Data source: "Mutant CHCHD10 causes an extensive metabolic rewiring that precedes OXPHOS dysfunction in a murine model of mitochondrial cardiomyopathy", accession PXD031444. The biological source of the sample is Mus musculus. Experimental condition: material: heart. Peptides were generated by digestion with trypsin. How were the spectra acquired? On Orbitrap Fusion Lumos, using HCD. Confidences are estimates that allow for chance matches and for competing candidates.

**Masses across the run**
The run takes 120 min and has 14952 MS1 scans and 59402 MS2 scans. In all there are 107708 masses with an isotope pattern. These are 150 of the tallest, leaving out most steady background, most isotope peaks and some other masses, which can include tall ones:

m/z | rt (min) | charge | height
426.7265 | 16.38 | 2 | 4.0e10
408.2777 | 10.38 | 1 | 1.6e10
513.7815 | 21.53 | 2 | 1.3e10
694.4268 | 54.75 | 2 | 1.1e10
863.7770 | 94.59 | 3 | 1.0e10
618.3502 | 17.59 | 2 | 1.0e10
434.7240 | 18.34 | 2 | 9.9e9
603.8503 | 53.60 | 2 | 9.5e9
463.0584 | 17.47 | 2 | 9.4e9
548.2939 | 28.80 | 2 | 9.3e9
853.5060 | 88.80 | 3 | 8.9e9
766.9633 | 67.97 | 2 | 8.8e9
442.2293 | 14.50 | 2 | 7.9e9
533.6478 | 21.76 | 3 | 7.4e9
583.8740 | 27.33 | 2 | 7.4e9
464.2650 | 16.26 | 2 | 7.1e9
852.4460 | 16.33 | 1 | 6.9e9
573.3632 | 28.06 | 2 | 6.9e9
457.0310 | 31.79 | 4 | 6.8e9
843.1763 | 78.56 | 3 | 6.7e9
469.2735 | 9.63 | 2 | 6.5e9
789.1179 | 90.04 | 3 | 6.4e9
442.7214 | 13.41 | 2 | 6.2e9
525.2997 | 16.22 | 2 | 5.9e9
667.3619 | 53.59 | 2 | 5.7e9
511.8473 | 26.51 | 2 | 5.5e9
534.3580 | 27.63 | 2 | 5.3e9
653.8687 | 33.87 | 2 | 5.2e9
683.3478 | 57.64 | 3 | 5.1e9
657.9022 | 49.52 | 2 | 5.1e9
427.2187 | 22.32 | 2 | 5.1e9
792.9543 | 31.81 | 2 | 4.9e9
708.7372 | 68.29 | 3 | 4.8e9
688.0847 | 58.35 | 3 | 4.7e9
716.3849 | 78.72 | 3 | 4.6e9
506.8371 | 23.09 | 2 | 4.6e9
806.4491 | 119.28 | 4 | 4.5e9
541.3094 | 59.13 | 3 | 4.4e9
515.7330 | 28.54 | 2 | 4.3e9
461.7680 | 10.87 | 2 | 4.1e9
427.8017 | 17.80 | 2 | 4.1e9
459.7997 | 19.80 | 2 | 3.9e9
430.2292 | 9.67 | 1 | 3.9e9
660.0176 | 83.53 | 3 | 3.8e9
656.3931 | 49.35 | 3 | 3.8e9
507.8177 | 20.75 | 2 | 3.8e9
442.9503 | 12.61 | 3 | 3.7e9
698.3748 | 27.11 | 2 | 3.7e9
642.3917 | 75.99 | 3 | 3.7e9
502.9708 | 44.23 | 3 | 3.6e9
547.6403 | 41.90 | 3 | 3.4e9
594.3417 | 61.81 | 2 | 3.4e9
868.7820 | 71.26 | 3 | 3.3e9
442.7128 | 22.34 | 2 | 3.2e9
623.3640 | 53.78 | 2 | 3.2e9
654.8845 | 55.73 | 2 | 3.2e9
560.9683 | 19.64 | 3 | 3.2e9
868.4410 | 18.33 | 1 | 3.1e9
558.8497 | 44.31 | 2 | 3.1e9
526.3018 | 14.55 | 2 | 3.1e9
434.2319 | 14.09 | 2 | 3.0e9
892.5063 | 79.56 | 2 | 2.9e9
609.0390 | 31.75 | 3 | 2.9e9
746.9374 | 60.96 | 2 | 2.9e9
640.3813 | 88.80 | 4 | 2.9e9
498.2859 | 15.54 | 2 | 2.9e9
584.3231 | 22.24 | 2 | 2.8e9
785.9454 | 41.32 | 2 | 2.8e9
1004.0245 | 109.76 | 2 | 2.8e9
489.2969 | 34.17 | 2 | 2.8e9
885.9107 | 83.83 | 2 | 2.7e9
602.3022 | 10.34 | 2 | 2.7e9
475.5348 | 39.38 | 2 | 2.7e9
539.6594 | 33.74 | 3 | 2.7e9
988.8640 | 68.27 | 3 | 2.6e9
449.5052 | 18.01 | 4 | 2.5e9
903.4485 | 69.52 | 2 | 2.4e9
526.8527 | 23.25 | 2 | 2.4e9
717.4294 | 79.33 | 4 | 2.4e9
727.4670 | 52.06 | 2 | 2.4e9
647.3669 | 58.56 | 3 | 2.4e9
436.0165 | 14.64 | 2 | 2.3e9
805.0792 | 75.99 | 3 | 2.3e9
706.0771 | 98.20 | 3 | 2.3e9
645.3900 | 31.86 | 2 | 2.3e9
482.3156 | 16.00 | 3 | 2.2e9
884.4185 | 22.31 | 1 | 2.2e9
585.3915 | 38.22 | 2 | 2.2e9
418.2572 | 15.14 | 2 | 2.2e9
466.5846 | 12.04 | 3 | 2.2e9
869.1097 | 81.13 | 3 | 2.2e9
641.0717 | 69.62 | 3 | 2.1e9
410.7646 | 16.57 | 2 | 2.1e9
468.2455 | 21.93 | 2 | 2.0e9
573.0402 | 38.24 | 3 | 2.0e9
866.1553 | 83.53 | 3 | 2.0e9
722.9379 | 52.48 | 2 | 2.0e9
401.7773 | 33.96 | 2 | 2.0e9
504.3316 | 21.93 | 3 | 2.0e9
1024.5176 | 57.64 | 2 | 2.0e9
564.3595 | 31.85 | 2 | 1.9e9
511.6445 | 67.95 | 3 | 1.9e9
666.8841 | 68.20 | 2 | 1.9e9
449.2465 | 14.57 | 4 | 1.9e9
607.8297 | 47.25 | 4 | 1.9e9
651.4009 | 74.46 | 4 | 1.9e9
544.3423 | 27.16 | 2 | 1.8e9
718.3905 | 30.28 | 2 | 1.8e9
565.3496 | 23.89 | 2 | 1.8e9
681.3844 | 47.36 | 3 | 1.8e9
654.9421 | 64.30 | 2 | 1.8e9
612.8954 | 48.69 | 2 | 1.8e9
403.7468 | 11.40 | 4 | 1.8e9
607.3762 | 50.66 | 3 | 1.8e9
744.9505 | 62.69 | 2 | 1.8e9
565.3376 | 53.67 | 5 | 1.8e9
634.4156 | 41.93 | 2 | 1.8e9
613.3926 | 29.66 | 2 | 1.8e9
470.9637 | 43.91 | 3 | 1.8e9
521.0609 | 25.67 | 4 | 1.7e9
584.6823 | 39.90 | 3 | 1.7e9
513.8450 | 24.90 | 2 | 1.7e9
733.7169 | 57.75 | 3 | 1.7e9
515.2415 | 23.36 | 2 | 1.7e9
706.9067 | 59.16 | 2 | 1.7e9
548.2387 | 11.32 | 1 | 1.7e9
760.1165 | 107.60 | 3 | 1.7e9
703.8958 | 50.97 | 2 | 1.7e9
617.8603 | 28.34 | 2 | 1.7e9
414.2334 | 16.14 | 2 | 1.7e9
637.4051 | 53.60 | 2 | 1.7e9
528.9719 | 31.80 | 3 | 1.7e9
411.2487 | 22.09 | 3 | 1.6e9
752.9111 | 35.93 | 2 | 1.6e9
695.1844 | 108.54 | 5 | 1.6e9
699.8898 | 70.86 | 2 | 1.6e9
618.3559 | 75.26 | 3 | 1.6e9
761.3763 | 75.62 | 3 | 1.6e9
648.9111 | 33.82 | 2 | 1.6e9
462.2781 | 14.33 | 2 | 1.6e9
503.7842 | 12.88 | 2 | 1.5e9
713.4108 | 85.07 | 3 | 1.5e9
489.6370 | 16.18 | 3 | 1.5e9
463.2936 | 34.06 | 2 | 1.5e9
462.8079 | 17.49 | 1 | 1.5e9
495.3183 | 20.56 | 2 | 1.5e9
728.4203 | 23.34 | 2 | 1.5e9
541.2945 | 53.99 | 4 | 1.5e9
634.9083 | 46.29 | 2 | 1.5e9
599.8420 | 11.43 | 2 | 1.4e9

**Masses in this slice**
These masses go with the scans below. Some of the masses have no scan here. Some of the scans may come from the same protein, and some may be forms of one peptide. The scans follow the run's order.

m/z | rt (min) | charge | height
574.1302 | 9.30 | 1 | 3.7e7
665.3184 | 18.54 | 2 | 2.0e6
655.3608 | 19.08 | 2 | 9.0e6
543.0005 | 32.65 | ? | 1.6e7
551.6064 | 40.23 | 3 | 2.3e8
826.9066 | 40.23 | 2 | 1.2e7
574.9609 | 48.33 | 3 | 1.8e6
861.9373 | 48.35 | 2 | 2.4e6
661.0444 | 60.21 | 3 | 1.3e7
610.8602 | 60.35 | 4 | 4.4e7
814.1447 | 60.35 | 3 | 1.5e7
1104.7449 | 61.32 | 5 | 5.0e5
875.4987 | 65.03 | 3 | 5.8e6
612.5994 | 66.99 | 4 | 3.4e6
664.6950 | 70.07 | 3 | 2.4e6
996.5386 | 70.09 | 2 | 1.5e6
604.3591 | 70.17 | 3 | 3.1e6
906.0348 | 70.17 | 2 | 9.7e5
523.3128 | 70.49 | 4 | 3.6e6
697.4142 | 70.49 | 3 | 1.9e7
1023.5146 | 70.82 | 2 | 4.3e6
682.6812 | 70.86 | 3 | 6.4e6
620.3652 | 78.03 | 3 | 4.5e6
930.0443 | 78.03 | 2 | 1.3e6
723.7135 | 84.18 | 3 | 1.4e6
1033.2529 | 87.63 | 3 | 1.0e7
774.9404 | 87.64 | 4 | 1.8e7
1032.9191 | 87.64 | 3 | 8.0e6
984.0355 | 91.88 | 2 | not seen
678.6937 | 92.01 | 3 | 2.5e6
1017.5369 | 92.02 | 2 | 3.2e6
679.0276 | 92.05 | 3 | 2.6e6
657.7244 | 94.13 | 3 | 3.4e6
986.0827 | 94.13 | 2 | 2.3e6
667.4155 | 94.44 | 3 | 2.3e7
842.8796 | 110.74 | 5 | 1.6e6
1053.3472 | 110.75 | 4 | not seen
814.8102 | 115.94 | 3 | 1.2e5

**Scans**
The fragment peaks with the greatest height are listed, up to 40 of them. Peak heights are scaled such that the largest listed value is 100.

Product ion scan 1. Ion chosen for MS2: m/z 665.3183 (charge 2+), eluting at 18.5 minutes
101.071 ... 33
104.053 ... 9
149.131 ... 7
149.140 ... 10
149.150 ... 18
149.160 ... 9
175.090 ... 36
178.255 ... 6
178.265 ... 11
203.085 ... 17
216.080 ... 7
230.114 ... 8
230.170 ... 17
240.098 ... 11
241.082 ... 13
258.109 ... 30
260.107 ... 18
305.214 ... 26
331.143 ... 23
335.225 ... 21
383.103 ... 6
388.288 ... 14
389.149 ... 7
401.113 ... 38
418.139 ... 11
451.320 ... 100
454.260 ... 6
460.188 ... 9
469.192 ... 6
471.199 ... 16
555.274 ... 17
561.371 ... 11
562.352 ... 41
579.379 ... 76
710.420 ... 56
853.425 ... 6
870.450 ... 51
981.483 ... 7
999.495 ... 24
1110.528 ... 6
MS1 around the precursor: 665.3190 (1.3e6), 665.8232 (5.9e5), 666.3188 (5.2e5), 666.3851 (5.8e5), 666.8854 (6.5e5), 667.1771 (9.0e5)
Assigned peaks: Imm-Q (101.07), Imm-M (104.05), a2 (175.09), b2 (203.09), internal-QE-CO (230.11), internal-QE-H2O (240.10), internal-QE (258.11), internal-MQ (260.11), intact tag (305.21), b3 (331.14), internal-MQE (389.15), internal-QEC[+57.0215] (418.14), y1 (451.32), b4 (460.19), y6-H2O 2+ (555.27), y2-H2O (561.37), y2-NH3 (562.35), y2 (579.38), y3 (710.42), y4-NH3 (853.43), y4 (870.45), y5-H2O (981.48), y5 (999.50), y6-NH3 (1110.53)
Assignment: AMQEC[+57.0215]MQK[+304.2071] (confident)

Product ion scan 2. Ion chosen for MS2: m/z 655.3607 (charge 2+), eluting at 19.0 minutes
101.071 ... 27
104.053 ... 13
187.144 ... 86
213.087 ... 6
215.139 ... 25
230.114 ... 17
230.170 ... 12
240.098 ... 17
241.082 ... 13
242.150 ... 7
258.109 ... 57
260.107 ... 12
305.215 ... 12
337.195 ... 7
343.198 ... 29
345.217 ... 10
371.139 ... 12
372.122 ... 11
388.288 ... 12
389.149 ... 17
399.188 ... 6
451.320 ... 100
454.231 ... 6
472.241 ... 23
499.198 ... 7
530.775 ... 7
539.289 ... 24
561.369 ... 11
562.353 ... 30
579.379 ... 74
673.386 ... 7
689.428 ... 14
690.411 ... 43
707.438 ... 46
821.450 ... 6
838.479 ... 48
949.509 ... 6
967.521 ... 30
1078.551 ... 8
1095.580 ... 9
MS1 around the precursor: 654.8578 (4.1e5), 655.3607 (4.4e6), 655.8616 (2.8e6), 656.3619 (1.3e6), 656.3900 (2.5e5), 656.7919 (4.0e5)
Assigned peaks: Imm-Q (101.07), Imm-M (104.05), a2 (187.14), b2 (215.14), internal-QE-CO (230.11), internal-QE-H2O (240.10), internal-IQ (242.15), internal-QE (258.11), internal-MQ (260.11), intact tag (305.22), b3 (343.20), internal-QEM-H2O (371.14), internal-QEM (389.15), y1 (451.32), b4-H2O (454.23), b4 (472.24), y6-H2O 2+ (539.29), y2-H2O (561.37), y2-NH3 (562.35), y2 (579.38), y3-H2O (689.43), y3-NH3 (690.41), y3 (707.44), y4-NH3 (821.45), y4 (838.48), y5-H2O (949.51), y5 (967.52), y6-NH3 (1078.55), y6 (1095.58)
Assignment: TIQEMQQK[+304.2071] (confident)

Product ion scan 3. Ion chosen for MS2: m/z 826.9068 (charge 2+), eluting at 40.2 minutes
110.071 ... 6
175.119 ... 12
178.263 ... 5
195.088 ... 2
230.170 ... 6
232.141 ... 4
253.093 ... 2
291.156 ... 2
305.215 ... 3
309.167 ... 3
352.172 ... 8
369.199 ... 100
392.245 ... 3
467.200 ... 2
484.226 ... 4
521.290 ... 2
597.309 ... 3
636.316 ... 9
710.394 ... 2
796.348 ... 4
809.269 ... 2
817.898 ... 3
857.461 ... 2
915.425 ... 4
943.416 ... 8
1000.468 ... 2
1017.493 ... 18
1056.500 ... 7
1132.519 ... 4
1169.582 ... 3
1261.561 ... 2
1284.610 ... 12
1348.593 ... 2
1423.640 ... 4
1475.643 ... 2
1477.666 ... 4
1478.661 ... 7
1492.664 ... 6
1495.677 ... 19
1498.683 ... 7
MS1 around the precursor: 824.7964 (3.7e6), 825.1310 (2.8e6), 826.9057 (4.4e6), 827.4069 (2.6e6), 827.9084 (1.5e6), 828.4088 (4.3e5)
Assigned peaks: Imm-H (110.07), y1 (175.12), internal-HG (195.09), y2 (232.14), internal-DH (253.09), intact tag (305.22), y3-NH3 (352.17), y3 (369.20), b1 (392.25), y4-NH3 (467.20), y4 (484.23), b2 (521.29), y5 (597.31), b3 (636.32), y6 (710.39), b4 (796.35), precursor-H2O 2+ (817.90), y7 (857.46), a5 (915.43), b5 (943.42), y8-NH3 (1000.47), y8 (1017.49), b6 (1056.50), y9 (1132.52), b7 (1169.58), y10 (1261.56), b8 (1284.61)
Assignment: [+304.2071]-SEDC[+57.0215]FILDHGR (confident)

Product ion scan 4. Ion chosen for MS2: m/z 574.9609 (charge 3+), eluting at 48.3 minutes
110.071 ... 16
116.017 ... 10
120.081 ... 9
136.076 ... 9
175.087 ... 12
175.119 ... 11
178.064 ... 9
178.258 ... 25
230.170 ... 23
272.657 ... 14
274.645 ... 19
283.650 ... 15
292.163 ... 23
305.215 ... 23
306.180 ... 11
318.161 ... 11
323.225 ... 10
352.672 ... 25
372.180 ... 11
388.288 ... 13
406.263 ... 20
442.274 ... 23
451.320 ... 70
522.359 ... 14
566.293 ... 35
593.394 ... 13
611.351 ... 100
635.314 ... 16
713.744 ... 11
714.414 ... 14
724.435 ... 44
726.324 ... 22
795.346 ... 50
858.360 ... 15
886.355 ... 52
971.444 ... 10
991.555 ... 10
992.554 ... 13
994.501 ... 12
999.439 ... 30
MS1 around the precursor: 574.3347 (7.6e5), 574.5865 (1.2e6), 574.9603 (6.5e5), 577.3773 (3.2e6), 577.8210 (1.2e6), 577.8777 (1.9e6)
Assigned peaks: intact tag (305.22), y2 2+ (306.18), b1 (406.26), y1 (451.32), b2 (566.29), y2 (611.35), y3 (724.44), b3 (726.32), a4 (858.36), b4 (886.36), a5 (971.44), b5 (999.44)
Assignment: [+304.2071]-TC[+57.0215]C[+57.0215]C[+57.0215]LLC[+57.0215]K[+304.2071] (confident)

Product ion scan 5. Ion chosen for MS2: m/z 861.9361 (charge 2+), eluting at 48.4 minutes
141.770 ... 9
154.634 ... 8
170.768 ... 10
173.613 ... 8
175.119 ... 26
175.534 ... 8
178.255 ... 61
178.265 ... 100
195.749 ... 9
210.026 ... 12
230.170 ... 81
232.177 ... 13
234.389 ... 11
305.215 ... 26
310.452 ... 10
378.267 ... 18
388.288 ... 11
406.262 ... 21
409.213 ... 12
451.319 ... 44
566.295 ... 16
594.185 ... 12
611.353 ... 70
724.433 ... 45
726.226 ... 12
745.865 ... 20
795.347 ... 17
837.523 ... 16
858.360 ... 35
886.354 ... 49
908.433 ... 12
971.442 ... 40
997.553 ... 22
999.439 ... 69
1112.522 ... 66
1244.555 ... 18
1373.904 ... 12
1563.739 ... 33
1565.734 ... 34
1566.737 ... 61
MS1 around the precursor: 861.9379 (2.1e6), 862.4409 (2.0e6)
The same neutral mass as scan 4, at another charge and at about the same time. Shared peaks include that scan's b1, b2, b4, b5, y1, y2 and y3.
Assigned peaks: intact tag (305.22), a1 (378.27), b1 (406.26), y1 (451.32), b2 (566.30), internal-C[+57.0215]C[+57.0215]C[+57.0215]L (594.19), y2 (611.35), y3 (724.43), y4 (837.52), a4 (858.36), b4 (886.35), a5 (971.44), y5 (997.55), b5 (999.44), b6 (1112.52)
Assignment: [+304.2071]-TC[+57.0215]C[+57.0215]C[+57.0215]LLC[+57.0215]K[+304.2071] (confident)

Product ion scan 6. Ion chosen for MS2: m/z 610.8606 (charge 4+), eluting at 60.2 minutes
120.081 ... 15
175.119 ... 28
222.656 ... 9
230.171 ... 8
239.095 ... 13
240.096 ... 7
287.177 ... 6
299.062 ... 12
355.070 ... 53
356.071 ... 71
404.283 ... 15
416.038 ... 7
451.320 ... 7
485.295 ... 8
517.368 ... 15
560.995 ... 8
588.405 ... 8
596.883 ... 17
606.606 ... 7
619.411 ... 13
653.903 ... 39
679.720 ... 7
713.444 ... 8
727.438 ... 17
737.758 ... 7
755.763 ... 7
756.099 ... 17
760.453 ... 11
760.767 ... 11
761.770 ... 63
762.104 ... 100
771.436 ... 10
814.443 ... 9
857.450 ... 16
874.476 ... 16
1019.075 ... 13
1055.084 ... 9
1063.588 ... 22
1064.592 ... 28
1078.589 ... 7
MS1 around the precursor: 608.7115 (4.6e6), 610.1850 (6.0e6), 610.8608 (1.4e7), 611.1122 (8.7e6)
Assigned peaks: Imm-F (120.08), y1 (175.12), y3 2+ (222.66), y4 2+ (287.18), b1 (404.28), b2 (517.37), y11 3+ (561.00), b3 (588.41), b6 2+ (596.88), precursor-NH3 4+ (606.61), b7 2+ (653.90), y15 3+ (679.72), b8 2+ (727.44), b5 (760.45), y7-NH3 (857.45), y7 (874.48), y15 2+ (1019.08)
Assignment: [+304.2071]-VLAGDK[+304.2071]NFITAEELRR (confident)

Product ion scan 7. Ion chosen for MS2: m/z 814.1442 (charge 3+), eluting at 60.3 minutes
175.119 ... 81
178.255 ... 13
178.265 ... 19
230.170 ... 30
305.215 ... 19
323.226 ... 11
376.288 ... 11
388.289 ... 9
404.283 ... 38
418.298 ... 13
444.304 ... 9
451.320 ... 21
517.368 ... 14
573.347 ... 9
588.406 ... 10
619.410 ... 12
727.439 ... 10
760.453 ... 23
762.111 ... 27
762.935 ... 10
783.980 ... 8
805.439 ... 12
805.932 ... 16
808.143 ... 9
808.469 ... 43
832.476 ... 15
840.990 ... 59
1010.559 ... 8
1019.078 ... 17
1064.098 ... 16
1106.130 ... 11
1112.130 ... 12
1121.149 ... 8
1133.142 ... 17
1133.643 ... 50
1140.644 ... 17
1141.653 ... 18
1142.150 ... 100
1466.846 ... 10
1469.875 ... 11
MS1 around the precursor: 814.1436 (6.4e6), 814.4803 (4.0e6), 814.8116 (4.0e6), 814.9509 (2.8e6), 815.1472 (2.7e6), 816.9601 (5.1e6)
The same neutral mass as scan 6, in a different charge state and at about the same time. Recurring here: scan 6's b1, b2, b3, b5, b8 2+, y1 and y15 2+.
Assigned peaks: y1 (175.12), intact tag (305.22), a1 (376.29), b1 (404.28), y3 (444.30), b2 (517.37), y4 (573.35), b3 (588.41), b8 2+ (727.44), b5 (760.45), b9 2+ (783.98), precursor-H2O 3+ (808.14), precursor-NH3 3+ (808.47), y11-NH3 2+ (832.48), y11 2+ (840.99), y15-NH3 2+ (1010.56), y15 2+ (1019.08)
Assignment: [+304.2071]-VLAGDK[+304.2071]NFITAEELRR (confident)

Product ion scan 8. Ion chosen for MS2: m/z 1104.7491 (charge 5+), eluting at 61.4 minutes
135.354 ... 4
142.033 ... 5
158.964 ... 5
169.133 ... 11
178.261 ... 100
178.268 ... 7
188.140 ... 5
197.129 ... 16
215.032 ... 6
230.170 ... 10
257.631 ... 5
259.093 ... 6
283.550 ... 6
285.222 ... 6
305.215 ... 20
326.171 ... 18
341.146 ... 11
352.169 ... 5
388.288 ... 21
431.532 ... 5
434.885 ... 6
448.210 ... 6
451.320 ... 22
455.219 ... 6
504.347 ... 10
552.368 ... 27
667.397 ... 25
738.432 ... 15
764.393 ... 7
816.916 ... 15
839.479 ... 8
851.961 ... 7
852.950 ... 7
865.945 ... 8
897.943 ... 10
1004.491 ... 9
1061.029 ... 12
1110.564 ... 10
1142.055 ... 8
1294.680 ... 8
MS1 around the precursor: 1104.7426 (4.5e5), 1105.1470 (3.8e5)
Assigned peaks: intact tag (305.22), internal-PDL (326.17), internal-PQD (341.15), y1 (451.32), y2 (552.37), y3 (667.40), y4 (738.43), b4 (764.39), y5 (839.48), b9 2+ (897.94), y21 3+ (1004.49), b13 2+ (1142.06)
Assignment: [+304.2071]-AMQEC[+57.0215]M[+15.9949]QK[+304.2071]YPDLYPQDEEEEEEAK[+304.2071]PVEPVEETADTK[+304.2071] isolated at M+1 (fairly confident)

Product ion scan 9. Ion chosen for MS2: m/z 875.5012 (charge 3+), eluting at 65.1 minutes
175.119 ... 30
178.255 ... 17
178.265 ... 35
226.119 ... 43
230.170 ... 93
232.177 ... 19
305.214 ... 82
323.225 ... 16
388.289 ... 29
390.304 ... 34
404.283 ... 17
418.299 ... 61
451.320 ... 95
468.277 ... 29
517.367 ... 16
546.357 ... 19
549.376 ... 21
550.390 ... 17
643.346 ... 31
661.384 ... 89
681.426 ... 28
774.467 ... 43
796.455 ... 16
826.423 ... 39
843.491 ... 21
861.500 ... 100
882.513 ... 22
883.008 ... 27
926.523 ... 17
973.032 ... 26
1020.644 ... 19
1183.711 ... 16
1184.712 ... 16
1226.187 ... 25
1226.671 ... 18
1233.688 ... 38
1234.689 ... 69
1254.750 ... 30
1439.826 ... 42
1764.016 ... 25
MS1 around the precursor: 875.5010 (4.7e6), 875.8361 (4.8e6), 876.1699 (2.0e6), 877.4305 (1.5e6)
Assigned peaks: internal-PQ (226.12), intact tag (305.21), a1 (390.30), b1 (418.30), y1 (451.32), b2 (546.36), b3 (661.38), b4 (774.47), b5-H2O (843.49), b5 (861.50), y14 2+ (882.51), y14 2+ iso1 (883.01), y7 (1020.64), y8 (1183.71), y8 iso1 (1184.71), y9 (1254.75), y11 (1439.83), y14 (1764.02)
Assignment: [+304.2071]-IQDLSPQVGQAYTGAALRK[+304.2071] (fairly confident)

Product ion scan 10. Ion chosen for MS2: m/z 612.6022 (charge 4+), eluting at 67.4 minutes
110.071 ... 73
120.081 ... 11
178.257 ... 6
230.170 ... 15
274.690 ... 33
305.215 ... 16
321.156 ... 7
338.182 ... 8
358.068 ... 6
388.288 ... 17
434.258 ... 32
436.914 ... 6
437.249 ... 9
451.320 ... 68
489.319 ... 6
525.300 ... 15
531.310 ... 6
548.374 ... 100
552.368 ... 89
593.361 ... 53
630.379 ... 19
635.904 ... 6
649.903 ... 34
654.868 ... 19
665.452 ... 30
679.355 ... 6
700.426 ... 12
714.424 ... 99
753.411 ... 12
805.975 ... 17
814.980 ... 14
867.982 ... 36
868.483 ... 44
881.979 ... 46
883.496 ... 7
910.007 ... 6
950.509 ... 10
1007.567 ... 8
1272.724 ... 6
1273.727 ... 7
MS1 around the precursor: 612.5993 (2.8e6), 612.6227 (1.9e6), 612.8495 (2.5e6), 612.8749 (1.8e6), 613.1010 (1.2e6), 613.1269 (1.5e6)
Assigned peaks: Imm-H (110.07), Imm-F (120.08), y2 2+ (274.69), intact tag (305.22), b1 (434.26), y1 (451.32), b2 (531.31), y2 (548.37), b3 (630.38), b8 2+ (654.87), b12 2+ (881.98), b13 2+ (950.51), y14 2+ (1007.57)
Assignment: [+304.2071]-EPVFEFVRPPPYHPK[+304.2071] (confident)

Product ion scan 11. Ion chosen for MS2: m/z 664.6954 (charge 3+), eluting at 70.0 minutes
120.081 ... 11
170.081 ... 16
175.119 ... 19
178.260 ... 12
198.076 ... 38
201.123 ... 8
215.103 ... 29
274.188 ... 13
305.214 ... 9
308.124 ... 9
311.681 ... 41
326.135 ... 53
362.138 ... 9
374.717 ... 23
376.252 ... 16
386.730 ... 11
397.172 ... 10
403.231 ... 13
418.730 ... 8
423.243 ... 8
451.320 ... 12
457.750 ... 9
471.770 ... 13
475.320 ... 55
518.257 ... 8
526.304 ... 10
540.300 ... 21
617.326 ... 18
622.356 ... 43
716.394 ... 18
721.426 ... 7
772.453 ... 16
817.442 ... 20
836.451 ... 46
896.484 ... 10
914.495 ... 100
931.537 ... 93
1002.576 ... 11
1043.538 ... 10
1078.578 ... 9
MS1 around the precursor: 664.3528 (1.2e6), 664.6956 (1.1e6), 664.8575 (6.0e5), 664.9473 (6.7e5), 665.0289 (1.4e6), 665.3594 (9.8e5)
Assigned peaks: y1 (175.12), internal-TV (201.12), internal-VD (215.10), y2 (274.19), intact tag (305.21), internal-M[+15.9949]VD (362.14), b1 (376.25), y3 (403.23), y8 2+ (457.75), b2 (475.32), y4 (518.26), y5 (617.33), b3 (622.36), y6 (716.39), b4 (721.43), b5-CH4SO (772.45), y7 (817.44), b5 (836.45), y8-H2O (896.48), y8 (914.50), y9 (1043.54), b7 (1078.58)
Assignment: [+304.2071]-AVM[+15.9949]VDLEPTVVDEVR (confident)

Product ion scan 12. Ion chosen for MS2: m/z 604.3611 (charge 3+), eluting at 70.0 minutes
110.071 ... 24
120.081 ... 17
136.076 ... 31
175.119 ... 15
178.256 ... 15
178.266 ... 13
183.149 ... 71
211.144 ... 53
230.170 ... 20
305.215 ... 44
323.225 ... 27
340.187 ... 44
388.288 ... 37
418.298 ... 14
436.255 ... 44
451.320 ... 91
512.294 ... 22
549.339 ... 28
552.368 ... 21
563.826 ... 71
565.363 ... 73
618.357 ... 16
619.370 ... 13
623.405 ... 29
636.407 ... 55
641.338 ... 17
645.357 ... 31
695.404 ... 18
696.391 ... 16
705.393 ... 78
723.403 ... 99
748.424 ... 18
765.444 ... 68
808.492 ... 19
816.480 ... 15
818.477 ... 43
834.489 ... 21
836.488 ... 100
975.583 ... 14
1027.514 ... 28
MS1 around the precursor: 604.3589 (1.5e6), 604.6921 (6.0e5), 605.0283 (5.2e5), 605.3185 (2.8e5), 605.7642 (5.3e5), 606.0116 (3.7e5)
Assigned peaks: internal-LP-CO (183.15), internal-LP (211.14), intact tag (305.22), internal-PIE (340.19), b1 (436.26), y1 (451.32), b2 (549.34), y2 (565.36), b3-H2O (618.36), y3-NH3 (619.37), a4 (695.40), b4-H2O (705.39), b4 (723.40), y4-NH3 (748.42), y4 (765.44), a5 (808.49), b5-H2O (818.48), b5 (836.49), y6 (975.58)
Assignment: [+304.2071]-MISSLPIEANK[+304.2071] (confident)

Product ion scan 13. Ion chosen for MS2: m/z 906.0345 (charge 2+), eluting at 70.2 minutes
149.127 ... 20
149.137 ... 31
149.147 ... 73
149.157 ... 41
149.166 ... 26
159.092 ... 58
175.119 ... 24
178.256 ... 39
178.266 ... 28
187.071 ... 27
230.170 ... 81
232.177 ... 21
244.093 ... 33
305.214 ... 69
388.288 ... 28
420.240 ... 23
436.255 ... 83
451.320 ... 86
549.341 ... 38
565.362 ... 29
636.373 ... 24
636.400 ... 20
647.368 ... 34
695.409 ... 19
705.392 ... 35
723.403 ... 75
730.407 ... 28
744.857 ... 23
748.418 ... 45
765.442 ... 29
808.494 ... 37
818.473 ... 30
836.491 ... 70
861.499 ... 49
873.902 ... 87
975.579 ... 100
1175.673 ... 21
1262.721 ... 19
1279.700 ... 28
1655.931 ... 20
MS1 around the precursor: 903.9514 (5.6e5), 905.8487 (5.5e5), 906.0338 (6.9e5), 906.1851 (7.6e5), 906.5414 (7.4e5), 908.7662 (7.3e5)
Same neutral mass as scan 12, at another charge and at about the same time. Shared peaks include scan 12's b1, b2, b4, b5, y1, y2, y4 and y6.
Assigned peaks: intact tag (305.21), b1 (436.26), y1 (451.32), b2 (549.34), y2 (565.36), b3 (636.37), y3 (636.40), a4 (695.41), b4-H2O (705.39), b4 (723.40), y4-NH3 (748.42), y4 (765.44), a5 (808.49), b5-H2O (818.47), b5 (836.49), y5-NH3 (861.50), y6 (975.58), b8 (1175.67), y9 (1262.72)
Assignment: [+304.2071]-MISSLPIEANK[+304.2071] (confident)

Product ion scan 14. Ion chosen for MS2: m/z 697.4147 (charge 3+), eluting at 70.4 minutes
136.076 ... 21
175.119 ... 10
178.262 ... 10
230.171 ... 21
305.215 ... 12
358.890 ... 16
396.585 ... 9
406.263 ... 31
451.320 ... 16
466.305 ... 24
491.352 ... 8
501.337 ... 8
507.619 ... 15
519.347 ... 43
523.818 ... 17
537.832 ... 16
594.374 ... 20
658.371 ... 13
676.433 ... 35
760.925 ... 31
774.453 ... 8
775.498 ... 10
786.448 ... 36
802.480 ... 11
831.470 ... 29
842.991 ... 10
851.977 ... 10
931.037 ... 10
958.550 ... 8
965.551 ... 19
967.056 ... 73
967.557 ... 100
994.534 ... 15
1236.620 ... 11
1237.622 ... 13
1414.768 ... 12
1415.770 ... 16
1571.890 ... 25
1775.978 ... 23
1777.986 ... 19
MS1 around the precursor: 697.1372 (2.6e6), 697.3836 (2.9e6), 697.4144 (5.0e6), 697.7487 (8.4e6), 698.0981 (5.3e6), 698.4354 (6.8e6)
Assigned peaks: intact tag (305.22), b1 (406.26), y1 (451.32), y5 2+ (466.31), a2 (491.35), b2-H2O (501.34), b2 (519.35), y6 2+ (523.82), b8 2+ (658.37), y3 (676.43), y4 (775.50), y10 2+ (786.45), b4 (802.48), y11 2+ (842.99), y10 (1571.89)
Assignment: [+304.2071]-TIPWLEDRVPQK[+304.2071] (confident)

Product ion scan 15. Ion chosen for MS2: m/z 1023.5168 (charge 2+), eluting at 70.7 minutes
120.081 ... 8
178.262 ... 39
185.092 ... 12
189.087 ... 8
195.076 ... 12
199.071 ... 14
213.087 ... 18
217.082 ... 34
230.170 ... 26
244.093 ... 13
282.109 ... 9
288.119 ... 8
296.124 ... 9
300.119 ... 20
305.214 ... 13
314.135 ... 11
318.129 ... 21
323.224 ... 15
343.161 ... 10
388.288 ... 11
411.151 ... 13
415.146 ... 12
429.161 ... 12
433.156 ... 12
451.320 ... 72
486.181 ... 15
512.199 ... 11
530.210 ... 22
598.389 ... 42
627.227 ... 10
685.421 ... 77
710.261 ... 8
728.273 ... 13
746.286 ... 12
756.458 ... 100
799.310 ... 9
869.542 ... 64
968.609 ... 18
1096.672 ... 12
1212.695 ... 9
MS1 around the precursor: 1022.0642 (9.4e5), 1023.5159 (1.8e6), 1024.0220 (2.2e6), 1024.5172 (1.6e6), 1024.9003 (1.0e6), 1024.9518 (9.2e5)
Assigned peaks: Imm-F (120.08), internal-TD-CO (189.09), internal-TD-H2O (199.07), b2-H2O (213.09), internal-TD (217.08), internal-DQ (244.09), internal-DTA (288.12), internal-TTD-H2O (300.12), intact tag (305.21), b3-H2O (314.14), internal-TTD (318.13), internal-DQV (343.16), b4-H2O (429.16), internal-TDTD (433.16), y1 (451.32), b5-H2O (530.21), y2 (598.39), y3 (685.42), b7-H2O (746.29), y4 (756.46), y5 (869.54), y6 (968.61), y7 (1096.67)
Assignment: ETTDTDTADQVIASFK[+304.2071] (fairly confident)

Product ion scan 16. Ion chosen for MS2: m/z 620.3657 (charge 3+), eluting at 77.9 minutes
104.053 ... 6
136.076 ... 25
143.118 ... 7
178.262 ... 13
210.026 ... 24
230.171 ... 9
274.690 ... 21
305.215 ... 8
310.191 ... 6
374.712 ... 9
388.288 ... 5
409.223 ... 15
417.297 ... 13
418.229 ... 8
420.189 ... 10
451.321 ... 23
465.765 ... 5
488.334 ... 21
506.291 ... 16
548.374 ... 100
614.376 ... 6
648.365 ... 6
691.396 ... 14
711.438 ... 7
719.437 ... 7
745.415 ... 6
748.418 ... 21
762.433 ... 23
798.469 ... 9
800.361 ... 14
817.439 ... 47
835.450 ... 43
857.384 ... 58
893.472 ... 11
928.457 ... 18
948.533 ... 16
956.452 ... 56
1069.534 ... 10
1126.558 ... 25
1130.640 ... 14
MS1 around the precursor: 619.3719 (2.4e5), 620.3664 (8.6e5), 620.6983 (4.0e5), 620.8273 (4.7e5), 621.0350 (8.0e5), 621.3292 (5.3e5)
Assigned peaks: Imm-Y (136.08), y2 2+ (274.69), intact tag (305.22), y1 (451.32), b2 (506.29), y2 (548.37), y3 (711.44), b4 (748.42), y4 (798.47), b5-H2O (817.44), b5 (835.45), b6 (948.53), b8-H2O (1130.64)
Assignment: [+304.2071]-SNLESILSYPK[+304.2071] (confident)

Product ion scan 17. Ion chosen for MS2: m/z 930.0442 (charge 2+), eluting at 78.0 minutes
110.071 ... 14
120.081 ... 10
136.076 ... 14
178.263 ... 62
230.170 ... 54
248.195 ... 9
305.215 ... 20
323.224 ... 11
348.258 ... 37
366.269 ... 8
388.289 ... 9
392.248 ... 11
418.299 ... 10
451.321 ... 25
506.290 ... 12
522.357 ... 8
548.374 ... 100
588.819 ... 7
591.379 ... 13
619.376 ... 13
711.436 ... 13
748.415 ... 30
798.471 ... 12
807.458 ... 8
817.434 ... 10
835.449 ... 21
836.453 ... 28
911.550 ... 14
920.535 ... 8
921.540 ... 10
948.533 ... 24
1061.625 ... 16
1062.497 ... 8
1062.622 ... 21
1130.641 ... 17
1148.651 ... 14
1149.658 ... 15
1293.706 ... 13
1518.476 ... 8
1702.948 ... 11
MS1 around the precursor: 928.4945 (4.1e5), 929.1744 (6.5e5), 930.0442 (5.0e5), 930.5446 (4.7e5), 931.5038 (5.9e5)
Same neutral mass as scan 16, at another charge and at about the same time. Recurring here: that scan's b2, b4, b5, b6, y1, y2, y3 and y4.
Assigned peaks: Imm-Y (136.08), intact tag (305.22), b1 (392.25), y1 (451.32), b2 (506.29), y2 (548.37), a3 (591.38), b3 (619.38), y3 (711.44), b4 (748.42), y4 (798.47), a5 (807.46), b5-H2O (817.43), b5 (835.45), y5 (911.55), a6 (920.54), b6 (948.53), b7 (1061.63), b7 iso1 (1062.62), b8-H2O (1130.64), b8 (1148.65), b8 iso1 (1149.66), b9-H2O (1293.71)
Assignment: [+304.2071]-SNLESILSYPK[+304.2071] (confident)

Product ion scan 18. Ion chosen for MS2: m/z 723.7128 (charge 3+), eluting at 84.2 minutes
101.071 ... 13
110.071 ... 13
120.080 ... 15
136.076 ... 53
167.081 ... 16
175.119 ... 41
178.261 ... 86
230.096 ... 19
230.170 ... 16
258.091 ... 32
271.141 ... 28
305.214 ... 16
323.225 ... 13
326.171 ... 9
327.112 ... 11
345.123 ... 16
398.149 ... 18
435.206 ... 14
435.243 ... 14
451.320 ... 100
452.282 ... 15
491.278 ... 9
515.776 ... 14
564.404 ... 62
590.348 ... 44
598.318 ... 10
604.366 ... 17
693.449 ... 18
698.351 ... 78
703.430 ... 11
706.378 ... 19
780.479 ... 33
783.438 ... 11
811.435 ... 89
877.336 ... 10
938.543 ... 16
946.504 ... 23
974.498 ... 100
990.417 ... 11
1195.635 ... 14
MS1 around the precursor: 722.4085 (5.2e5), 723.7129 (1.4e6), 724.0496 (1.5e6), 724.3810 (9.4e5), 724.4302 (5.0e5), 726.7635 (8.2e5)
Assigned peaks: Imm-F (120.08), Imm-Y (136.08), internal-PC[+57.0215]-CO (230.10), internal-PC[+57.0215] (258.09), intact tag (305.21), internal-PC[+57.0215]S-H2O (327.11), internal-PC[+57.0215]S (345.12), y1 (451.32), b1 (452.28), y2 (564.40), y8 2+ (598.32), y3 (693.45), b3 (698.35), y4 (780.48), a4 (783.44), b4 (811.44), y6 (938.54), a5 (946.50), b5 (974.50), y8 (1195.64)
Assignment: [+304.2071]-FMDLYPC[+57.0215]SASELK[+304.2071] (confident)

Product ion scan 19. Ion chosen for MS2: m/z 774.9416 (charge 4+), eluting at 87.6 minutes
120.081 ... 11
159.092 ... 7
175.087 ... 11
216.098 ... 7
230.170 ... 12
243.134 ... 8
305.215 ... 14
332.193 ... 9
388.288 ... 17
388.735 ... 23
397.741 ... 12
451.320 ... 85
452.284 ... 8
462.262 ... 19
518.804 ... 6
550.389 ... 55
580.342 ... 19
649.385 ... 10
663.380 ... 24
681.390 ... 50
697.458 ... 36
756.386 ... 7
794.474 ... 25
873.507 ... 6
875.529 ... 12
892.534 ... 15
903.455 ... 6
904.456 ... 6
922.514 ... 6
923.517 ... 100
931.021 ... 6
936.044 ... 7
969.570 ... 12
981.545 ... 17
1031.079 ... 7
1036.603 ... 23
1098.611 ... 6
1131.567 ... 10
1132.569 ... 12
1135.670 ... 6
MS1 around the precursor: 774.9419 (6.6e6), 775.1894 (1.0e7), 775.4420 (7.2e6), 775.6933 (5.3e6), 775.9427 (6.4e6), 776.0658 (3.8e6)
Assigned peaks: Imm-F (120.08), internal-SQ (216.10), internal-LE (243.13), intact tag (305.22), y1 (451.32), b1 (452.28), y2 (550.39), b3 (580.34), internal-TDK[+304.2071] (649.39), b4-H2O (663.38), b4 (681.39), y3 (697.46), b5 (794.47), y10 2+ (873.51), b11 2+ (892.53), y11-NH3 2+ (922.51), b6 (923.52), y11 2+ (931.02), b12 2+ (936.04), y6 (969.57), y12 2+ (981.55), y13 2+ (1031.08), b7 (1036.60), y7 (1098.61), b8 (1135.67)
Assignment: [+304.2071]-FGATLEIVTDK[+304.2071]SQEGSQFVK[+304.2071] (confident)

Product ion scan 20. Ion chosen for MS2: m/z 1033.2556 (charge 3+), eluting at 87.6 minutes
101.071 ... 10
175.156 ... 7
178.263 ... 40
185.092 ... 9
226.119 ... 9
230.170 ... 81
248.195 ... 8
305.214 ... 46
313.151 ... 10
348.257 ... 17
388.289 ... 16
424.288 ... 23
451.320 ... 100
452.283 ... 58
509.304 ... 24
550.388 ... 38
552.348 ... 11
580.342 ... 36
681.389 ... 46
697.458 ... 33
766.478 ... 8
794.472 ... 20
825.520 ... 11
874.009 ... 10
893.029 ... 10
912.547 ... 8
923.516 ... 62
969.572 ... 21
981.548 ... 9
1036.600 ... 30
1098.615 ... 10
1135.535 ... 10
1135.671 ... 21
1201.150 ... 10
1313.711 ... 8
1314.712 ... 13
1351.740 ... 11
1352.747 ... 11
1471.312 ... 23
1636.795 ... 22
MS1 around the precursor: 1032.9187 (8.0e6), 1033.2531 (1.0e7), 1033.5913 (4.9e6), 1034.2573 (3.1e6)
Assigned peaks: Imm-Q (101.07), intact tag (305.21), a1 (424.29), y1 (451.32), b1 (452.28), b2 (509.30), y2 (550.39), a3 (552.35), b3 (580.34), b4 (681.39), y3 (697.46), a5 (766.48), b5 (794.47), y4 (825.52), y5 (912.55), b6 (923.52), y6 (969.57), y12 2+ (981.55), b7 (1036.60), y7 (1098.62), b8 (1135.67), y9 (1313.71), b19-H2O 2+ (1314.71), b10 (1351.74), b10 iso1 (1352.75)
Assignment: [+304.2071]-FGATLEIVTDK[+304.2071]SQEGSQFVK[+304.2071] isolated at M+1 (fairly confident)

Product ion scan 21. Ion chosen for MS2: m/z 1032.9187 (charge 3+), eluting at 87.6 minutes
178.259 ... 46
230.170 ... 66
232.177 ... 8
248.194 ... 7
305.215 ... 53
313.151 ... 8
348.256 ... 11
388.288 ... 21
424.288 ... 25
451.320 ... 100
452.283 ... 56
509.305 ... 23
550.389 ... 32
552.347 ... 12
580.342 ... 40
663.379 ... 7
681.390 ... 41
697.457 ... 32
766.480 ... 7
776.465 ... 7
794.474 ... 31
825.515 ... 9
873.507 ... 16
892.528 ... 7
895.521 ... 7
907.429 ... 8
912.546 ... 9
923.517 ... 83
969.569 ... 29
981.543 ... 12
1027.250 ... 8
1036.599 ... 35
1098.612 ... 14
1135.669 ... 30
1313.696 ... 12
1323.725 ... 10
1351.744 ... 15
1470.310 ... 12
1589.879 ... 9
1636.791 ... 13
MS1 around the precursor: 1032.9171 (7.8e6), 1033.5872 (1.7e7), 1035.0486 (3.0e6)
Same neutral mass as scan 19, in a different charge state and at about the same time. Recurring here: that scan's b11 2+, y1, y2, y3, y6, y7, y10 2+ and y12 2+.
Assigned peaks: intact tag (305.22), a1 (424.29), y1 (451.32), b1 (452.28), b2 (509.31), y2 (550.39), a3 (552.35), b3 (580.34), b4-H2O (663.38), b4 (681.39), y3 (697.46), a5 (766.48), b5-H2O (776.47), b5 (794.47), y4 (825.52), y10 2+ (873.51), b11 2+ (892.53), y5-NH3 (895.52), y5 (912.55), b6 (923.52), y6 (969.57), y12 2+ (981.54), precursor-NH3 3+ (1027.25), b7 (1036.60), y7 (1098.61), b8 (1135.67), y9 (1313.70), b19 2+ (1323.73), b10 (1351.74)
Assignment: [+304.2071]-FGATLEIVTDK[+304.2071]SQEGSQFVK[+304.2071] (confident)

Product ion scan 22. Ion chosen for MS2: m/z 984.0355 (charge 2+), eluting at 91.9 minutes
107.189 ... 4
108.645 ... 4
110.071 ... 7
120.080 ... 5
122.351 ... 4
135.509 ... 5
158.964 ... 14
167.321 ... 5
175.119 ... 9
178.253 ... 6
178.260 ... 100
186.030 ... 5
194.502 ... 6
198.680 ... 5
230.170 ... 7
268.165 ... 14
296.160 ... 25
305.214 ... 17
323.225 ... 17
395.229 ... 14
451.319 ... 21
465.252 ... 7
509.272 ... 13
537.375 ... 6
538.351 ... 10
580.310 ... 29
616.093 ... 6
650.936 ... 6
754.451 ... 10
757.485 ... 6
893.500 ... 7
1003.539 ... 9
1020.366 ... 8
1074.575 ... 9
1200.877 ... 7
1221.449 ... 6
Assigned peaks: no assignments
Assignment: unassigned

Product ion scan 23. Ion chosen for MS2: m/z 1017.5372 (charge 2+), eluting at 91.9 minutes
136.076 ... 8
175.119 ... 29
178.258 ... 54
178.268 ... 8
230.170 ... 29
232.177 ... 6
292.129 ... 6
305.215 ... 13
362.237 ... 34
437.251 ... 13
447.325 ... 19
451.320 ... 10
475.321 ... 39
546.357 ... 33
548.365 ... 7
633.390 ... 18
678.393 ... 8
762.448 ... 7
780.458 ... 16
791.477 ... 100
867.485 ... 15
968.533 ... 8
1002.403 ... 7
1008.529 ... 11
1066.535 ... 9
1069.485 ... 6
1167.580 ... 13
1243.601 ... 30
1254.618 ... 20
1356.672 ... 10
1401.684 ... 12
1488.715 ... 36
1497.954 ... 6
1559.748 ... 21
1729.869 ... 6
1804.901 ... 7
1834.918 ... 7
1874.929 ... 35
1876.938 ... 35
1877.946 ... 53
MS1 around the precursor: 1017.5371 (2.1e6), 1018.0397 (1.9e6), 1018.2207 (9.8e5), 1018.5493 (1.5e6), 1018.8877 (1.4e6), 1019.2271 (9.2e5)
Assigned peaks: Imm-Y (136.08), y1 (175.12), internal-QY (292.13), intact tag (305.22), b1 (362.24), y3 (437.25), a2 (447.33), b2 (475.32), b3 (546.36), b4 (633.39), y5 (678.39), b5-H2O (762.45), b5 (780.46), y6 (791.48), b6 (867.49), b7 (968.53), precursor-H2O 2+ (1008.53), y8 (1066.54), y9 (1167.58), b9 (1243.60), y10 (1254.62), b10 (1356.67), y11 (1401.68), y12 (1488.72), y13 (1559.75)
Assignment: [+304.2071]-GLASFSTC[+57.0215]DLIQYVR (confident)

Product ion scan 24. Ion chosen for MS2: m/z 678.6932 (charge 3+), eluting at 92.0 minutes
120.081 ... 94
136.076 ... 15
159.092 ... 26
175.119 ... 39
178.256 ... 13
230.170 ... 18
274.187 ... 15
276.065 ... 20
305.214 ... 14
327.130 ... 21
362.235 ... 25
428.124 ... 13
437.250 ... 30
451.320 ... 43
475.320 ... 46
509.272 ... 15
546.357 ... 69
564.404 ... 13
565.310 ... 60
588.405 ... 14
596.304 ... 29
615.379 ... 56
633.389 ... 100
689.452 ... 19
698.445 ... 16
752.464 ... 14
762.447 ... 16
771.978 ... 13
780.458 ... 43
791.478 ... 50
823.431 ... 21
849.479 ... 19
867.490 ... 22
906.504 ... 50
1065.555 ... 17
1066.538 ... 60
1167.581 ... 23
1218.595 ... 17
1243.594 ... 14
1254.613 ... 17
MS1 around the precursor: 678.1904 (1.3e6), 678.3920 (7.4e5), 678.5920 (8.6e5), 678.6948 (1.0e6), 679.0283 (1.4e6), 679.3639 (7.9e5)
Same neutral mass as scan 23, at another charge and at about the same time. The peaks in common include that scan's b6, b9, y1, y3, y6, y8, y9 and y10.
Assigned peaks: Imm-F (120.08), Imm-Y (136.08), y1 (175.12), y2 (274.19), internal-C[+57.0215]D (276.07), intact tag (305.21), b1 (362.24), y3 (437.25), b2 (475.32), b3 (546.36), y4 (565.31), b4-H2O (615.38), b4 (633.39), a5 (752.46), b5-H2O (762.45), b5 (780.46), y6 (791.48), b6-H2O (849.48), b6 (867.49), y7 (906.50), y8 (1066.54), y9 (1167.58), b9 (1243.59), y10 (1254.61)
Assignment: [+304.2071]-GLASFSTC[+57.0215]DLIQYVR (confident)

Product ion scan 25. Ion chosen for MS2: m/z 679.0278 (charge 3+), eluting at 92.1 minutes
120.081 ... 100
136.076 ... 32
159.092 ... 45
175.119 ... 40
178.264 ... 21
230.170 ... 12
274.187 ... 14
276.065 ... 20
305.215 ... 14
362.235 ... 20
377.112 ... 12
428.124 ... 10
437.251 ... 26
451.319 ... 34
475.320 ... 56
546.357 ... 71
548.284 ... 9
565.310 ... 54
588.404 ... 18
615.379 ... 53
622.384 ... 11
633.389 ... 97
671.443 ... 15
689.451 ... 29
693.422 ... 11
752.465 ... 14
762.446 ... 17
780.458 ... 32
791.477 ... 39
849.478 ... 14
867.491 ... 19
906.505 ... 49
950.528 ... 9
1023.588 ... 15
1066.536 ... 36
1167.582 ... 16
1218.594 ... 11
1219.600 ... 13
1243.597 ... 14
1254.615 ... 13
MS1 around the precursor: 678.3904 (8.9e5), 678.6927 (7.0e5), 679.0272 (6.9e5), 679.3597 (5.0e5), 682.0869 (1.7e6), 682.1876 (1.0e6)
Assigned peaks: Imm-F (120.08), Imm-Y (136.08), y1 (175.12), y2 (274.19), internal-C[+57.0215]D (276.07), intact tag (305.22), b1 (362.24), internal-TC[+57.0215]D (377.11), y3 (437.25), b2 (475.32), b3 (546.36), y4-NH3 (548.28), y4 (565.31), b4-H2O (615.38), b4 (633.39), a5 (752.47), b5-H2O (762.45), b5 (780.46), y6 (791.48), b6-H2O (849.48), b6 (867.49), y7 (906.51), b7-H2O (950.53), y8 (1066.54), y9 (1167.58), b9 (1243.60), y10 (1254.62)
Assignment: [+304.2071]-GLASFSTC[+57.0215]DLIQYVR isolated at M+1 (confident)

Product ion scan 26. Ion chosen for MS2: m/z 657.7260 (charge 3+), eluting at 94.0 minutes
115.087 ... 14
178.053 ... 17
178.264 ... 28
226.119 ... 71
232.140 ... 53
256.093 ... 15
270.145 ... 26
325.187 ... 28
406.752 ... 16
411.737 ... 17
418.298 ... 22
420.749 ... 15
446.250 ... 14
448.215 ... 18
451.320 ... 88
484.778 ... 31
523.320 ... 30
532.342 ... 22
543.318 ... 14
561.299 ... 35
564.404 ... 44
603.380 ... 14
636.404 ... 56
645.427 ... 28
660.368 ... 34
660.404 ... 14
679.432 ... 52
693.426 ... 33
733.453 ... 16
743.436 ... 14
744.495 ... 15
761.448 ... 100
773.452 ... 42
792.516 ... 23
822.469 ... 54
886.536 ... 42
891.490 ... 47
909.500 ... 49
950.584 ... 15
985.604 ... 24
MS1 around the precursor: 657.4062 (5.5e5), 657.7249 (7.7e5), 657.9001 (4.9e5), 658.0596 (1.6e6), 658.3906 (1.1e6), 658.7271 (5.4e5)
Assigned peaks: y2 (232.14), internal-PQV (325.19), b1 (418.30), y4 (448.22), b2 (532.34), y5 (561.30), b3 (603.38), y6 (660.37), b4 (660.40), a5 (733.45), b5-H2O (743.44), b5 (761.45), y7 (773.45), y8 (886.54), y9 (985.60)
Assignment: [+304.2071]-INAGTPQVLLVLTDGR (confident)

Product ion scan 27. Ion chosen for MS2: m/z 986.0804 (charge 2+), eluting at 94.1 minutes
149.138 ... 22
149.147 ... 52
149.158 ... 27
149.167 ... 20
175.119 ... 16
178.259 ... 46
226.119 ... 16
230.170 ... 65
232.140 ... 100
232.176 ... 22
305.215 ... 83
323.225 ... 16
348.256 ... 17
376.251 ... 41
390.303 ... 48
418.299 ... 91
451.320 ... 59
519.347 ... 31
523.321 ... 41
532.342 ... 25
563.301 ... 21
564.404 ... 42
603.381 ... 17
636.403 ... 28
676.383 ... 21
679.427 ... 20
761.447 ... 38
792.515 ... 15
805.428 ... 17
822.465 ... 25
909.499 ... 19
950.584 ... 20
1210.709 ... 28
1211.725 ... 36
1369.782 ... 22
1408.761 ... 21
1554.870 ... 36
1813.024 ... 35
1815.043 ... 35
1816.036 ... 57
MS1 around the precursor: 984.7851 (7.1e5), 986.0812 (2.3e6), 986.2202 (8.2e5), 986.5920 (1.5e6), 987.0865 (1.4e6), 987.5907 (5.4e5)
The same neutral mass as scan 26, in a different charge state and at about the same time. Shared peaks include scan 26's b1, b2, b3, b5 and y2.
Assigned peaks: y1 (175.12), y2 (232.14), intact tag (305.22), a1 (390.30), b1 (418.30), b2 (532.34), b3 (603.38), y13-NH3 2+ (676.38), b5 (761.45), y11 (1210.71)
Assignment: [+304.2071]-INAGTPQVLLVLTDGR (fairly confident)

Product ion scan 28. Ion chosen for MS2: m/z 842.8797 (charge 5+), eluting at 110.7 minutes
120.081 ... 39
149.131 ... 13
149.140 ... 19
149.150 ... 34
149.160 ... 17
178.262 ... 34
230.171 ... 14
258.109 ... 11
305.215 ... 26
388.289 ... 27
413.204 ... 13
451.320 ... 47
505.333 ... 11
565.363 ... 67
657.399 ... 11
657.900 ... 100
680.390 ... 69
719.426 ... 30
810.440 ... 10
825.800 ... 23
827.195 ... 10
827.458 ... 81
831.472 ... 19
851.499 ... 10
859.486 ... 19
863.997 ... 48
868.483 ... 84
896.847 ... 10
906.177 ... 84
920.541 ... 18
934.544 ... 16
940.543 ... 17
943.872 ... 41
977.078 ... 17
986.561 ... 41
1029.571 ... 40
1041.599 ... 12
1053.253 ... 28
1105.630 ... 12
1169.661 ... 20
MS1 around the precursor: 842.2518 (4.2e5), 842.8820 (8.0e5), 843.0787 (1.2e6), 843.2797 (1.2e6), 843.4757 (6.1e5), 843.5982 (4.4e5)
Assigned peaks: Imm-F (120.08), internal-EQ (258.11), intact tag (305.22), internal-PSLD (413.20), y1 (451.32), b2 (505.33), y2 (565.36), b6 2+ (657.90), y3 (680.39), b4 (719.43), y4-NH3 (810.44), b16 3+ (825.80), y4 (827.46), b10 2+ (864.00), b18 3+ (906.18), b11 2+ (920.54), y5 (940.54), b19 3+ (943.87), b12 2+ (977.08), b20 3+ (986.56), b21 3+ (1029.57), b13 2+ (1041.60), b22 3+ (1053.25), b14 2+ (1105.63), b15 2+ (1169.66)
Assignment: [+304.2071]-SIVDYK[+304.2071]PSLDLLEQQHQLIQEALIFDNK[+304.2071] (confident)

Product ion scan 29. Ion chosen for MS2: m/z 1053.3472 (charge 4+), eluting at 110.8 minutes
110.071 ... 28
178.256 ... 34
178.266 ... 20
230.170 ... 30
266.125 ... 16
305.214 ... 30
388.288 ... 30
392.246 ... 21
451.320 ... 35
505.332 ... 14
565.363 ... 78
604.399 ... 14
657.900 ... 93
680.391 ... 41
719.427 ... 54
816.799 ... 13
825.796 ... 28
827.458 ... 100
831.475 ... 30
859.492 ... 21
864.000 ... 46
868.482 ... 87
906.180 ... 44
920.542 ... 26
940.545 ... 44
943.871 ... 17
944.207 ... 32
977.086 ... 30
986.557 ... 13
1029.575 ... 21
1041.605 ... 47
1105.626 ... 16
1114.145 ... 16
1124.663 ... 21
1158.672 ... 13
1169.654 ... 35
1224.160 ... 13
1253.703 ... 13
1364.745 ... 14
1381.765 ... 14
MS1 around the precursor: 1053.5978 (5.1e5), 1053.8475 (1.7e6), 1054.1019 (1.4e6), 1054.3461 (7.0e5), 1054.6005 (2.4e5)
Same neutral mass as scan 28, in a different charge state and at about the same time. Recurring here: scan 28's b19 3+, b20 3+, b21 3+, y1, y2, y3, y4 and y5.
Assigned peaks: Imm-H (110.07), internal-QH (266.13), intact tag (305.21), b1 (392.25), y1 (451.32), b2 (505.33), y2 (565.36), b3 (604.40), b6 2+ (657.90), y3 (680.39), b4 (719.43), b16 3+ (825.80), y4 (827.46), y12-H2O 2+ (859.49), b10 2+ (864.00), b17 3+ (868.48), b18 3+ (906.18), b11 2+ (920.54), y5 (940.55), b19 3+ (943.87), b19 3+ iso1 (944.21), b12 2+ (977.09), b20 3+ (986.56), b21 3+ (1029.58), b13 2+ (1041.61), b14 2+ (1105.63), y7 (1124.66), b15 2+ (1169.65), y8 (1253.70), y9-NH3 (1364.75), y9 (1381.77)
Assignment: [+304.2071]-SIVDYK[+304.2071]PSLDLLEQQHQLIQEALIFDNK[+304.2071] (confident)

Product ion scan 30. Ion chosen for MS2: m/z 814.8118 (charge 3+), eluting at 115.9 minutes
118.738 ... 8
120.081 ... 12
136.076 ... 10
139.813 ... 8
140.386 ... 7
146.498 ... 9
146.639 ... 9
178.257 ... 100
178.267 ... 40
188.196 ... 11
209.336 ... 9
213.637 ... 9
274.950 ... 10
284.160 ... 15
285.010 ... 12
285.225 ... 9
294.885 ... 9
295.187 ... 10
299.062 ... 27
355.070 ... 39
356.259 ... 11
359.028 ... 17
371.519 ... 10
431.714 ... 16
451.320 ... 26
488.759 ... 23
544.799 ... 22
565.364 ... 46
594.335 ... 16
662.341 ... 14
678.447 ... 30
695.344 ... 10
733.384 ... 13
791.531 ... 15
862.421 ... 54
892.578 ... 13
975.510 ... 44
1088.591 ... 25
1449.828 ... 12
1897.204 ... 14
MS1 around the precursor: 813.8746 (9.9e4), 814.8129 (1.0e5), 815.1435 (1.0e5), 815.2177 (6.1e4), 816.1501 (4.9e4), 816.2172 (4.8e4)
Assigned peaks: Imm-Y (136.08), y1 (451.32), y2 (565.36), b4 (662.34), y3 (678.45), b5 (733.38), y4 (791.53), b6 (862.42), y5 (892.58), b7 (975.51), b8 (1088.59)
Assignment: [+304.2071]-NGADAELLVYTVTLINK[+304.2071] (confident)

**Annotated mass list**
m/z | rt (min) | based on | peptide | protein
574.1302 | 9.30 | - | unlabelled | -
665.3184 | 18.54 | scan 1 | AMQEC[+57.0215]MQK[+304.2071] | Chchd4
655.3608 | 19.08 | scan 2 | TIQEMQQK[+304.2071] | Actn4
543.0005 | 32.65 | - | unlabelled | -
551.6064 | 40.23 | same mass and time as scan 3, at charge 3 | [+304.2071]-SEDC[+57.0215]FILDHGR | Gsn
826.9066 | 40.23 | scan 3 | [+304.2071]-SEDC[+57.0215]FILDHGR | Gsn
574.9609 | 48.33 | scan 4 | [+304.2071]-TC[+57.0215]C[+57.0215]C[+57.0215]LLC[+57.0215]K[+304.2071] | Col6a6
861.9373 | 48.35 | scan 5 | [+304.2071]-TC[+57.0215]C[+57.0215]C[+57.0215]LLC[+57.0215]K[+304.2071] | Col6a6
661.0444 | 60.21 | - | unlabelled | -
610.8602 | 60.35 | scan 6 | [+304.2071]-VLAGDK[+304.2071]NFITAEELRR | Actn4
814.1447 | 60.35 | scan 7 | [+304.2071]-VLAGDK[+304.2071]NFITAEELRR | Actn4
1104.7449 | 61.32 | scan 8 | [+304.2071]-AMQEC[+57.0215]M[+15.9949]QK[+304.2071]YPDLYPQDEEEEEEAK[+304.2071]PVEPVEETADTK[+304.2071] isolated at M+1 | Chchd4
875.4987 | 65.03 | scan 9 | [+304.2071]-IQDLSPQVGQAYTGAALRK[+304.2071] | Col6a6
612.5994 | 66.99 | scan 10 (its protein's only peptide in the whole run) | [+304.2071]-EPVFEFVRPPPYHPK[+304.2071] | Mrpl38 (rests on one peptide)
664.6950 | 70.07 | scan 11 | [+304.2071]-AVM[+15.9949]VDLEPTVVDEVR | Tuba8
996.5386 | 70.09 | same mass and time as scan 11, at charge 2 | [+304.2071]-AVM[+15.9949]VDLEPTVVDEVR | Tuba8
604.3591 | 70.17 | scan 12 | [+304.2071]-MISSLPIEANK[+304.2071] | Col6a6 (or a close relative)
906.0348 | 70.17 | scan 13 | [+304.2071]-MISSLPIEANK[+304.2071] | Col6a6 (or a close relative)
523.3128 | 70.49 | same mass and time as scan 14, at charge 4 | [+304.2071]-TIPWLEDRVPQK[+304.2071] | Actn4
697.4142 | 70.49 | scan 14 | [+304.2071]-TIPWLEDRVPQK[+304.2071] | Actn4
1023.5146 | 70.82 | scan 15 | ETTDTDTADQVIASFK[+304.2071] | Actn4
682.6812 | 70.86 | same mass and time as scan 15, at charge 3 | ETTDTDTADQVIASFK[+304.2071] | Actn4
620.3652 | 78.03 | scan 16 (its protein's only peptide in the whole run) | [+304.2071]-SNLESILSYPK[+304.2071] | Serping1 (rests on one peptide)
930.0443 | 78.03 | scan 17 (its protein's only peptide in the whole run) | [+304.2071]-SNLESILSYPK[+304.2071] | Serping1 (rests on one peptide)
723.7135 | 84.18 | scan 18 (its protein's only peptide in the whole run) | [+304.2071]-FMDLYPC[+57.0215]SASELK[+304.2071] | Cstf3 (rests on one peptide)
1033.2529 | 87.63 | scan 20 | [+304.2071]-FGATLEIVTDK[+304.2071]SQEGSQFVK[+304.2071] isolated at M+1 | Etf1
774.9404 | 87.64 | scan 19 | [+304.2071]-FGATLEIVTDK[+304.2071]SQEGSQFVK[+304.2071] | Etf1
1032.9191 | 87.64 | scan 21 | [+304.2071]-FGATLEIVTDK[+304.2071]SQEGSQFVK[+304.2071] | Etf1
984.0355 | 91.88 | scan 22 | unlabelled | -
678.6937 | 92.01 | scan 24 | [+304.2071]-GLASFSTC[+57.0215]DLIQYVR | Col6a6
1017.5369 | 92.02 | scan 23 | [+304.2071]-GLASFSTC[+57.0215]DLIQYVR | Col6a6
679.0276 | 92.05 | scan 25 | [+304.2071]-GLASFSTC[+57.0215]DLIQYVR isolated at M+1 | Col6a6
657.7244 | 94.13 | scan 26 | [+304.2071]-INAGTPQVLLVLTDGR | Col6a6
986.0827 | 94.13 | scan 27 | [+304.2071]-INAGTPQVLLVLTDGR | Col6a6
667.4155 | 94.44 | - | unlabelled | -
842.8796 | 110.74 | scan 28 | [+304.2071]-SIVDYK[+304.2071]PSLDLLEQQHQLIQEALIFDNK[+304.2071] | Actn4
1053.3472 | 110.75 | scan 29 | [+304.2071]-SIVDYK[+304.2071]PSLDLLEQQHQLIQEALIFDNK[+304.2071] | Actn4
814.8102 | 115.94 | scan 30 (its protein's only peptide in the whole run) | [+304.2071]-NGADAELLVYTVTLINK[+304.2071] | Fhod1 (rests on one peptide)

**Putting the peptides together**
- Scans 1 and 8: 2 peptides of Mitochondrial intermembrane space import and assembly protein 40 (Chchd4, Q8VEA4). These scans cover residues 93-128 of its 139 residues.
- Scans 2, 6, 7, 14, 15, 28 and 29: 5 peptides of Alpha-actinin-4 (Actn4, P57780). These scans cover residues 313-332, 697-724 and 839-870 of its 912 residues.
- Scans 4, 5, 9, 12, 13, 23, 24, 25, 26 and 27: 5 peptides of Collagen alpha-6(VI) chain (Col6a6, Q8C6K9). These scans cover residues 52-62, 295-313, 1097-1112, 1381-1388 and 1724-1738 of its 2265 residues. 1 of the peptides could also come from a close relative.